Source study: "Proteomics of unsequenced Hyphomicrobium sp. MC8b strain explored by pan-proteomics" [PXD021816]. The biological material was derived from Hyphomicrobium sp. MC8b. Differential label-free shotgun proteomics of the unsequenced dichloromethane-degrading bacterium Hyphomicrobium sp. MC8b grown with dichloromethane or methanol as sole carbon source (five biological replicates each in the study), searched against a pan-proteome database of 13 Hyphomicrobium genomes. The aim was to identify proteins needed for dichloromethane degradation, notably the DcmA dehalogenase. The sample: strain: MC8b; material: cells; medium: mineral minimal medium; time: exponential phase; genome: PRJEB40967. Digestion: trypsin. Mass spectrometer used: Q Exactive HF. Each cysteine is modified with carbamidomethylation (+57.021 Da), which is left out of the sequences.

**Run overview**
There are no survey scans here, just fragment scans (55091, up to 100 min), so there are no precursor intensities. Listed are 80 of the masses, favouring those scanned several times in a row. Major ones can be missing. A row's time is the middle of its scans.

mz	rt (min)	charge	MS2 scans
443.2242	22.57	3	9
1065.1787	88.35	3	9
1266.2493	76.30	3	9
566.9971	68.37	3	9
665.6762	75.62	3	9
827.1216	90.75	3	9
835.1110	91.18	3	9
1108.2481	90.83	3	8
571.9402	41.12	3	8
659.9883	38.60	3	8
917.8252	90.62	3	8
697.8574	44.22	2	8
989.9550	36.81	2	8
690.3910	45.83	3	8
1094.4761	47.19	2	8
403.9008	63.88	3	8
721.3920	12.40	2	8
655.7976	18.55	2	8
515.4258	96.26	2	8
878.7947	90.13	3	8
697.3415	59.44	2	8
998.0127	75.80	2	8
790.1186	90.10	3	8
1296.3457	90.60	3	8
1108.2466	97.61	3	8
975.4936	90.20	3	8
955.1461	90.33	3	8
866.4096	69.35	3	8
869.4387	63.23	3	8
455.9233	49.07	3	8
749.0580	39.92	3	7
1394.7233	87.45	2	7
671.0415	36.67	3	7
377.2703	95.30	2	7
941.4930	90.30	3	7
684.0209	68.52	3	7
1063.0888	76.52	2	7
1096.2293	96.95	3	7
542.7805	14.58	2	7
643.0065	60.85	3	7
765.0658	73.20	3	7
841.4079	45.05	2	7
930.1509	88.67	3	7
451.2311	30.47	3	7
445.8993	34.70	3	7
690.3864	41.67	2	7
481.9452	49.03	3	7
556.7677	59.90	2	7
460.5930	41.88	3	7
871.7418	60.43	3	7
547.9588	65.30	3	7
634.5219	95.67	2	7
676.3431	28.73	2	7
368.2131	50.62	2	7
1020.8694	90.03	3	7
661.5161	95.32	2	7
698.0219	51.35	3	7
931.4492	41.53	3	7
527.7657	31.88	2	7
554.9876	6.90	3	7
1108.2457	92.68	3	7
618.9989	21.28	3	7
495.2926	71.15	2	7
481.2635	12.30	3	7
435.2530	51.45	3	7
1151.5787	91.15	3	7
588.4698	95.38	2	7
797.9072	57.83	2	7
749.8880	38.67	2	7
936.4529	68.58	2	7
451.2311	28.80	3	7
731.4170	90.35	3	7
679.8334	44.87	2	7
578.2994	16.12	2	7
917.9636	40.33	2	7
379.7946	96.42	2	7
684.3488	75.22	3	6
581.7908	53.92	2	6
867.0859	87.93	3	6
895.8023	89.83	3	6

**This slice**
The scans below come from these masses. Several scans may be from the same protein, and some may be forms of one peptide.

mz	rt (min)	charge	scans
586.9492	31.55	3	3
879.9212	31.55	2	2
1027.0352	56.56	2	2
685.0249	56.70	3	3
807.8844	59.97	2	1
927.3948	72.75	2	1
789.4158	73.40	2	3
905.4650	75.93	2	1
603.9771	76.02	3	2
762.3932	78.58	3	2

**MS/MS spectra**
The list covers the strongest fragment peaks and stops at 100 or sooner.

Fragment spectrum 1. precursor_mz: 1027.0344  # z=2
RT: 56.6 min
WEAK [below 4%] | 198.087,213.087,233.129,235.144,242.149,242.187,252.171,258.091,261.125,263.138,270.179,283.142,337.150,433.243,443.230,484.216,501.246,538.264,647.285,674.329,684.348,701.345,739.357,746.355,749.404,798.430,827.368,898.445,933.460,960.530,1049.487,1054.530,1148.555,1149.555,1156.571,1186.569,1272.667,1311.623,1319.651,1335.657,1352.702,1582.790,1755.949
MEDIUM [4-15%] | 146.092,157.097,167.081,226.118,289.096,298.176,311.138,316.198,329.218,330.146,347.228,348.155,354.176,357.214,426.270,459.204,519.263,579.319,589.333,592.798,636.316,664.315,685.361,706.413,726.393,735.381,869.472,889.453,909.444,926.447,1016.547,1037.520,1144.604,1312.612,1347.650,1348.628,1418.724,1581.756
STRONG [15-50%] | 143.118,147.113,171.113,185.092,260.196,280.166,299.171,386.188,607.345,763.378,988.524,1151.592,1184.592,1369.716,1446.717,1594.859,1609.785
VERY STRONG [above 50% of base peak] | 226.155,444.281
Leading candidate: GLQCPKPQGAFYVYPSIK
Probability correct: 99%
Source protein: aspartate transaminase (SAMN04488557_0821, A0A1I7MZB9, Hyphomicrobium facile)
Assigned peaks: 147.113 -> y1, 260.196 -> y2, 347.228 -> y3, 444.281 -> y4, 607.345 -> y5, 706.413 -> y6, 869.472 -> y7, 1016.547 -> y8, 1144.604 -> y10, 1272.667 -> y11, 1369.716 -> y12, 685.361 -> y12++, 749.404 -> y13++, 1594.859 -> y14, 171.113 -> b2, 299.171 -> b3, 459.204 -> b4, 684.348 -> b6, 1037.520 -> b10, 519.263 -> b10++, 1184.592 -> b11, 592.798 -> b11++, 1347.650 -> b12, 674.329 -> b12++, 1446.717 -> b13, 1609.785 -> b14, 242.187 -> y2-H2O, 329.218 -> y3-H2O, 426.270 -> y4-H2O, 589.333 -> y5-H2O, 933.460 -> y16-NH3++, 143.118 -> a2, 1319.651 -> a12, 1418.724 -> a13, 157.097 -> PS-CO internal, 167.081 -> PS-H2O internal, 185.092 -> PS internal, 226.118 -> PQ internal, 226.155 -> PK internal, 233.129 -> YP-CO internal, 235.144 -> YV-CO internal, 242.149 -> LQ internal, 258.091 -> CP internal, 261.125 -> YP internal, 263.138 -> YV internal, 280.166 -> PSI-H2O internal, 283.142 -> PQG internal, 289.096 -> QC internal, 298.176 -> PSI internal, 311.138 -> FY internal, 330.146 -> YPS-H2O internal, 348.155 -> YPS internal, 354.176 -> PQGA internal, 386.188 -> CPK internal, 501.246 -> PQGAF internal

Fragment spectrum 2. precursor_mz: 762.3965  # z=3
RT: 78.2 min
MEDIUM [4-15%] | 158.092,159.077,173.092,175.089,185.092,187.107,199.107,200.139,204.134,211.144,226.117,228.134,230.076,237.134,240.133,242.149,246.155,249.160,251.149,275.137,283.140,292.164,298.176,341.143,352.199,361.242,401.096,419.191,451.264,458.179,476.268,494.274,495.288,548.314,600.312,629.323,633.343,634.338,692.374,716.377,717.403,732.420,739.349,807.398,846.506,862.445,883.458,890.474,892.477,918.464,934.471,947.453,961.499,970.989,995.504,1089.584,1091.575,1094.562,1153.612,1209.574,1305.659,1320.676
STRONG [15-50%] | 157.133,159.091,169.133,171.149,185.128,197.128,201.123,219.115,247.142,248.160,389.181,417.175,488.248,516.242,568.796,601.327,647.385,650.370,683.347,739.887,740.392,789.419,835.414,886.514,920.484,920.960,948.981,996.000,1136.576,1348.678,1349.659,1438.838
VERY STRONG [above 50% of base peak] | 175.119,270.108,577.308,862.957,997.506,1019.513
Leading candidate: YKPGDFVLPDQFIDRTFAR
Probability correct: 99%
Source protein: S-methyl-5'-thioadenosine phosphorylase (mtnP, N0B5S9, Hyphomicrobium denitrificans)
Assigned peaks: 175.119 -> y1, 246.155 -> y2, 494.274 -> y4, 650.370 -> y5, 1153.612 -> y9, 577.308 -> y9++, 683.347 -> y11++, 739.887 -> y12++, 789.419 -> y13++, 862.957 -> y14++, 948.981 -> y16++, 997.506 -> y17++, 292.164 -> b2, 807.398 -> b7, 920.484 -> b8, 158.092 -> y1-NH3, 633.343 -> y5-NH3, 1136.576 -> y9-NH3, 568.796 -> y9-NH3++, 275.137 -> b2-NH3, 270.108 -> PGD internal, 341.143 -> PDQ internal, 417.175 -> PGDF internal, 419.191 -> GDFV internal, 516.242 -> PGDFV internal, 629.323 -> PGDFVL internal, 740.392 -> y12++ 13C

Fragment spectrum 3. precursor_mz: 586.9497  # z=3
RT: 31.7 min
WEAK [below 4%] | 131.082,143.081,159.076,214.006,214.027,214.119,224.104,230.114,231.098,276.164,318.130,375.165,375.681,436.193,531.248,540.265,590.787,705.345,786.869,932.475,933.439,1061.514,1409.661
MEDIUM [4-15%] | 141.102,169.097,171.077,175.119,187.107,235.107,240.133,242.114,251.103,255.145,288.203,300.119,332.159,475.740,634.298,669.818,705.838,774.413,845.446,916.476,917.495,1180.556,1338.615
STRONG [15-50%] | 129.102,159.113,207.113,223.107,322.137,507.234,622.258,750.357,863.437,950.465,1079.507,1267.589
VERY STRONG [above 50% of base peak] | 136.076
Leading candidate: VSYAASTESLKDACTR
Probability correct: 99%
Source protein: aspartate transaminase (SAMN04488557_0821, A0A1I7MZB9, Hyphomicrobium facile)
Assigned peaks: 175.119 -> y1, 276.164 -> y2, 436.193 -> y3, 507.234 -> y4, 622.258 -> y5, 750.357 -> y6, 375.681 -> y6++, 863.437 -> y7, 950.465 -> y8, 475.740 -> y8++, 1079.507 -> y9, 540.265 -> y9++, 1180.556 -> y10, 590.787 -> y10++, 1267.589 -> y11, 634.298 -> y11++, 1338.615 -> y12, 669.818 -> y12++, 1409.661 -> y13, 705.345 -> y13++, 786.869 -> y14++, 187.107 -> b2, 932.475 -> y8-H2O, 933.439 -> y8-NH3, 1061.514 -> y9-H2O, 531.248 -> y9-H2O++, 169.097 -> b2-H2O, 332.159 -> b3-H2O, 159.113 -> a2, 131.082 -> AS-CO internal, 143.081 -> AA internal, 159.076 -> AS internal, 207.113 -> YA-CO internal, 223.107 -> SY-CO internal, 230.114 -> AAS internal, 231.098 -> TE internal, 235.107 -> YA internal, 251.103 -> SY internal, 300.119 -> STE-H2O internal, 318.130 -> STE internal, 322.137 -> SYA internal, 136.076 -> imm Y

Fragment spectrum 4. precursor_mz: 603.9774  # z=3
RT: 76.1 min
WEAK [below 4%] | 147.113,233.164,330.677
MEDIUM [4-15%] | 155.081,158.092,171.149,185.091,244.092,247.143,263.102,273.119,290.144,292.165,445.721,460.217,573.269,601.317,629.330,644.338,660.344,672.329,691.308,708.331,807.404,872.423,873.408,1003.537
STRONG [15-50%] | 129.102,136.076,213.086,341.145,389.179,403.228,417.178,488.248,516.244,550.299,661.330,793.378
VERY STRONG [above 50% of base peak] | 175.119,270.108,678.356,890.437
Against scan 2, this peptide measures about 475.26 Da lighter. Recurring here: scan 2's b2, b7 and y1. Shifted by that mass, divided by the ion's charge: scan 2's y9 to 678.356 (y5 here), y11++ to 445.721 (y7++ here).
Leading candidate: YKPGDFVLPDQFIDR
Probability correct: 98%
Source protein: S-methyl-5'-thioadenosine phosphorylase (mtnP, N0B5S9, Hyphomicrobium denitrificans)
Assigned peaks: 175.119 -> y1, 290.144 -> y2, 403.228 -> y3, 550.299 -> y4, 678.356 -> y5, 793.378 -> y6, 890.437 -> y7, 445.721 -> y7++, 292.165 -> b2, 708.331 -> b6, 807.404 -> b7, 158.092 -> y1-NH3, 273.119 -> y2-NH3, 660.344 -> y5-H2O, 661.330 -> y5-NH3, 330.677 -> y5-H2O++, 872.423 -> y7-H2O, 873.408 -> y7-NH3, 691.308 -> b6-NH3, 155.081 -> PG internal, 185.091 -> PD-CO internal, 213.086 -> PD internal, 244.092 -> DQ internal, 247.143 -> FV internal, 263.102 -> DF internal, 270.108 -> PGD internal, 341.145 -> PDQ internal, 417.178 -> PGDF internal, 516.244 -> PGDFV internal, 629.330 -> PGDFVL internal, 136.076 -> imm Y

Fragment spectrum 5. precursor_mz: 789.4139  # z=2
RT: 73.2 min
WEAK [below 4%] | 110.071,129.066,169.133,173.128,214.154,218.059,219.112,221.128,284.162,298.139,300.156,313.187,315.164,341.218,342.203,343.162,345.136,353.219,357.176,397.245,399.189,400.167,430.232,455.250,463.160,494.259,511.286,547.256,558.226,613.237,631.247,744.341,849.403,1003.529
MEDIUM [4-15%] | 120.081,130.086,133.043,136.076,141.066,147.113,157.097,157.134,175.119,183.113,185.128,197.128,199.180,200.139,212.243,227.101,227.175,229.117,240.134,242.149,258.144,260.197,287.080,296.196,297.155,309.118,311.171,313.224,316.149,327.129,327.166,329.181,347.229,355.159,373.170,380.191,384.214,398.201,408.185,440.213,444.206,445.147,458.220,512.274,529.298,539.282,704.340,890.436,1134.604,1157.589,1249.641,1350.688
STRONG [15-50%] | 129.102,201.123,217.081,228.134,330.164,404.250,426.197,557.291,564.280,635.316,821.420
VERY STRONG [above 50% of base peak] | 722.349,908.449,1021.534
Leading candidate: no confident match

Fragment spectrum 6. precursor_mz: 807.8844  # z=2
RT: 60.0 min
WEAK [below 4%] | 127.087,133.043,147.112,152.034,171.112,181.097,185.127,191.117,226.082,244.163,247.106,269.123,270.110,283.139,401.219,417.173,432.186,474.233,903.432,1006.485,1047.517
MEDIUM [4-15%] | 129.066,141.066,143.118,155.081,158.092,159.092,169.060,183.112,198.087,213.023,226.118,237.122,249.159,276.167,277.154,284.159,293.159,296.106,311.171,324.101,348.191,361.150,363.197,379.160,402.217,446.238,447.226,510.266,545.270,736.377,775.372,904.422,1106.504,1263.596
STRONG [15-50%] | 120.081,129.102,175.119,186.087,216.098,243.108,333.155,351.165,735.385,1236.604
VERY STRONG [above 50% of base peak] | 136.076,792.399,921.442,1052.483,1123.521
Leading candidate: GGTYLAMEGPQFSTR
Probability correct: 99%
Source protein: S-methyl-5'-thioadenosine phosphorylase (mtnP, N0B5S9, Hyphomicrobium denitrificans)
Assigned peaks: 175.119 -> y1, 276.167 -> y2, 363.197 -> y3, 510.266 -> y4, 735.385 -> y6, 792.399 -> y7, 921.442 -> y8, 1052.483 -> y9, 1123.521 -> y10, 1236.604 -> y11, 216.098 -> b3, 379.160 -> b4, 158.092 -> y1-NH3, 775.372 -> y7-NH3, 903.432 -> y8-H2O, 904.422 -> y8-NH3, 1106.504 -> y10-NH3, 198.087 -> b3-H2O, 361.150 -> b4-H2O, 474.233 -> b5-H2O, 545.270 -> b6-H2O, 351.165 -> a4, 127.087 -> GP-CO internal, 155.081 -> GP internal, 185.127 -> LA internal, 226.118 -> PQ internal, 249.159 -> YL-CO internal, 277.154 -> YL internal, 283.139 -> GPQ internal, 348.191 -> YLA internal, 120.081 -> imm F, 136.076 -> imm Y

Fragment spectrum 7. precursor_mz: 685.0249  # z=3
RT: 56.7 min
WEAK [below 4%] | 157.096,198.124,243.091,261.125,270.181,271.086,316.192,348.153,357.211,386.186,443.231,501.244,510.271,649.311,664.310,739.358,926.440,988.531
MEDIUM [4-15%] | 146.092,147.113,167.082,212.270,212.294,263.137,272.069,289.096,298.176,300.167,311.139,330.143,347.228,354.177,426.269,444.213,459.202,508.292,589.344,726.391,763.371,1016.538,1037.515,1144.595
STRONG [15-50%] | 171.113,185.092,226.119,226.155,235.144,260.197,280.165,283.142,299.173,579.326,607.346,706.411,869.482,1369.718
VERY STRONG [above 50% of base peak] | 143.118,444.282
Same neutral mass as scan 1, in a different charge state and at about the same time. Recurring here: scan 1's y3, y4, y5, y6, y7, y8, y10 and y12.
Leading candidate: GLQCPKPQGAFYVYPSIK
Probability correct: 99%
Source protein: aspartate transaminase (SAMN04488557_0821, A0A1I7MZB9, Hyphomicrobium facile)
Assigned peaks: 147.113 -> y1, 260.197 -> y2, 347.228 -> y3, 444.282 -> y4, 607.346 -> y5, 706.411 -> y6, 869.482 -> y7, 1016.538 -> y8, 1144.595 -> y10, 1369.718 -> y12, 171.113 -> b2, 299.173 -> b3, 459.202 -> b4, 1037.515 -> b10, 426.269 -> y4-H2O, 143.118 -> a2, 157.096 -> PS-CO internal, 167.082 -> PS-H2O internal, 185.092 -> PS internal, 198.124 -> PQ-CO internal, 226.119 -> PQ internal, 226.155 -> PK internal, 235.144 -> YV-CO internal, 261.125 -> YP internal, 263.137 -> YV internal, 280.165 -> PSI-H2O internal, 283.142 -> PQG internal, 289.096 -> QC internal, 298.176 -> PSI internal, 311.139 -> FY internal, 330.143 -> YPS-H2O internal, 348.153 -> YPS internal, 354.177 -> PQGA internal, 386.186 -> CPK internal, 501.244 -> PQGAF internal, 508.292 -> PKPQG internal, 579.326 -> PKPQGA internal, 664.310 -> PQGAFY internal

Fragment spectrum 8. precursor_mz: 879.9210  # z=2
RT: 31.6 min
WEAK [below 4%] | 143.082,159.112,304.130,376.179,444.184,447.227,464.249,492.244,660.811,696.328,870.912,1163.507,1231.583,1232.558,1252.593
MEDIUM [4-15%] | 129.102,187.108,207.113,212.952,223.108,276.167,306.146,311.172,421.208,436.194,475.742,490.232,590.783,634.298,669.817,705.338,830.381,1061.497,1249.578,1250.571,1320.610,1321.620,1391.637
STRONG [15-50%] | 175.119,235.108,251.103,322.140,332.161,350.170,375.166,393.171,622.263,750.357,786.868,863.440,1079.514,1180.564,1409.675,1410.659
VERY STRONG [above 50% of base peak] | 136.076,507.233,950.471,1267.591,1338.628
Same neutral mass as scan 3, at another charge and at about the same time. The peaks in common include that scan's y10++, y11, y11++, y12, y12++, y13, y13++ and y14++.
Leading candidate: VSYAASTESLKDACTR
Probability correct: 99%
Source protein: aspartate transaminase (SAMN04488557_0821, A0A1I7MZB9, Hyphomicrobium facile)
Assigned peaks: 175.119 -> y1, 276.167 -> y2, 436.194 -> y3, 507.233 -> y4, 622.263 -> y5, 750.357 -> y6, 863.440 -> y7, 950.471 -> y8, 475.742 -> y8++, 1079.514 -> y9, 1180.564 -> y10, 590.783 -> y10++, 1267.591 -> y11, 634.298 -> y11++, 1338.628 -> y12, 669.817 -> y12++, 1409.675 -> y13, 705.338 -> y13++, 786.868 -> y14++, 830.381 -> y15++, 187.108 -> b2, 350.170 -> b3, 421.208 -> b4, 492.244 -> b5, 1252.593 -> b12, 1061.497 -> y9-H2O, 1249.578 -> y11-H2O, 1250.571 -> y11-NH3, 1320.610 -> y12-H2O, 1321.620 -> y12-NH3, 660.811 -> y12-H2O++, 1391.637 -> y13-H2O, 696.328 -> y13-H2O++, 332.161 -> b3-H2O, 159.112 -> a2, 464.249 -> a5, 870.912 -> p-H2O++, 143.082 -> AA internal, 207.113 -> YA-CO internal, 223.108 -> SY-CO internal, 235.108 -> YA internal, 251.103 -> SY internal, 304.130 -> SYA-H2O internal, 306.146 -> YAA internal, 322.140 -> SYA internal, 136.076 -> imm Y

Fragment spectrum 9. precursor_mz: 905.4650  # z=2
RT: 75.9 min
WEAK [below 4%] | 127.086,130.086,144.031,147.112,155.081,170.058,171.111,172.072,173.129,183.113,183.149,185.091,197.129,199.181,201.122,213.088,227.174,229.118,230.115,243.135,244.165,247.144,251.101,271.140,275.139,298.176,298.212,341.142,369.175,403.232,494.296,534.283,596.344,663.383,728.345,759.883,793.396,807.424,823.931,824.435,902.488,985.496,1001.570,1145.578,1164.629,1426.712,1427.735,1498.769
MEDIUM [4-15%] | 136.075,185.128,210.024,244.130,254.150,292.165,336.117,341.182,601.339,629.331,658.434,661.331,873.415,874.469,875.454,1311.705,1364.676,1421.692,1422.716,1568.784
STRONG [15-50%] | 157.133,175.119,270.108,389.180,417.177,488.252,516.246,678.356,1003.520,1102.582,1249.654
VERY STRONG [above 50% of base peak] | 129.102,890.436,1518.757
The same neutral mass as scan 4, at another charge and at about the same time. The peaks in common include that scan's b2, y1, y3, y5 and y7.
Leading candidate: YKPGDFVLPDQFIDR
Probability correct: 99%
Source protein: S-methyl-5'-thioadenosine phosphorylase (mtnP, N0B5S9, Hyphomicrobium denitrificans)
Assigned peaks: 175.119 -> y1, 403.232 -> y3, 678.356 -> y5, 890.436 -> y7, 1003.520 -> y8, 1102.582 -> y9, 1249.654 -> y10, 1364.676 -> y11, 1421.692 -> y12, 1518.757 -> y13, 759.883 -> y13++, 823.931 -> y14++, 292.165 -> b2, 661.331 -> y5-NH3, 873.415 -> y7-NH3, 275.139 -> b2-NH3, 127.086 -> PG-CO internal, 155.081 -> PG internal, 185.091 -> PD-CO internal, 201.122 -> ID-CO internal, 213.088 -> PD internal, 229.118 -> ID internal, 247.144 -> FV internal, 270.108 -> PGD internal, 417.177 -> PGDF internal, 516.246 -> PGDFV internal, 629.331 -> PGDFVL internal, 136.075 -> imm Y, 824.435 -> y14++ 13C

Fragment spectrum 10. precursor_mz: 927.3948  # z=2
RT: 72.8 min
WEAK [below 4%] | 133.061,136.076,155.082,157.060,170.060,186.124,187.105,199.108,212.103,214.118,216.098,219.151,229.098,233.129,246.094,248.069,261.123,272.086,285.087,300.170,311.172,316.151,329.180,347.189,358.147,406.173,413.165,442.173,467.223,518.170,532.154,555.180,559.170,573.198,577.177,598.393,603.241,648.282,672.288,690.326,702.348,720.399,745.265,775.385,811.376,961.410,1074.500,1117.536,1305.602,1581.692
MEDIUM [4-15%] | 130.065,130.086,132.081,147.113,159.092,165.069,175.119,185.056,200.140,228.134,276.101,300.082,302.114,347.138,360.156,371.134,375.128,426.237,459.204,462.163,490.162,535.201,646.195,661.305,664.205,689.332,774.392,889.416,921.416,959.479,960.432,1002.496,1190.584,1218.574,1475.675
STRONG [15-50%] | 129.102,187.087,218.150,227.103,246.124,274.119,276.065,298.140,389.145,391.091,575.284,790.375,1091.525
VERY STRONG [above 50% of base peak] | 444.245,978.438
Leading candidate: SWDCDVIGMTNMPEAK
Probability correct: 99%
Source protein: S-methyl-5'-thioadenosine phosphorylase (mtnP, N0B5S9, Hyphomicrobium denitrificans)
Assigned peaks: 147.113 -> y1, 218.150 -> y2, 347.189 -> y3, 444.245 -> y4, 575.284 -> y5, 689.332 -> y6, 790.375 -> y7, 921.416 -> y8, 978.438 -> y9, 1091.525 -> y10, 1190.584 -> y11, 274.119 -> b2, 389.145 -> b3, 664.205 -> b5, 129.102 -> y1-H2O, 130.086 -> y1-NH3, 200.140 -> y2-H2O, 329.180 -> y3-H2O, 426.237 -> y4-H2O, 960.432 -> y9-H2O, 961.410 -> y9-NH3, 1074.500 -> y10-NH3, 371.134 -> b3-H2O, 646.195 -> b5-H2O, 745.265 -> b6-H2O, 246.124 -> a2, 199.108 -> PE-CO internal, 216.098 -> TN internal, 227.103 -> PE internal, 248.069 -> DC-CO internal, 276.065 -> DC internal, 298.140 -> PEA internal, 302.114 -> WD internal, 347.138 -> MTN internal, 391.091 -> DCD internal, 490.162 -> DCDV internal, 159.092 -> imm W

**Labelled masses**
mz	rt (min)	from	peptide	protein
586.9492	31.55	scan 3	VSYAASTESLKDACTR	aspartate transaminase (A0A1I7MZB9)
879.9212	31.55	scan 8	VSYAASTESLKDACTR	aspartate transaminase (A0A1I7MZB9)
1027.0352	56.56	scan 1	GLQCPKPQGAFYVYPSIK	aspartate transaminase (A0A1I7MZB9)
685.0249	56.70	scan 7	GLQCPKPQGAFYVYPSIK	aspartate transaminase (A0A1I7MZB9)
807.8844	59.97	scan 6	GGTYLAMEGPQFSTR	mtnP
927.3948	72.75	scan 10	SWDCDVIGMTNMPEAK	mtnP
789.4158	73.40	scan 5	unassigned	-
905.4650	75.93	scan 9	YKPGDFVLPDQFIDR	mtnP
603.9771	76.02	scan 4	YKPGDFVLPDQFIDR	mtnP
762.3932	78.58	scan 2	YKPGDFVLPDQFIDRTFAR	mtnP

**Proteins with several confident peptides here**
- Scans 1, 3, 7 and 8: 2 peptides of aspartate transaminase (SAMN04488557_0821, A0A1I7MZB9, Hyphomicrobium facile). These scans cover residues 314-331 and 376-391 of its 400 residues.
- Scans 2, 4, 6, 9 and 10: 4 peptides of S-methyl-5'-thioadenosine phosphorylase (mtnP, N0B5S9, Hyphomicrobium denitrificans). These scans cover residues 96-114, 155-169 and 177-192 of its 290 residues.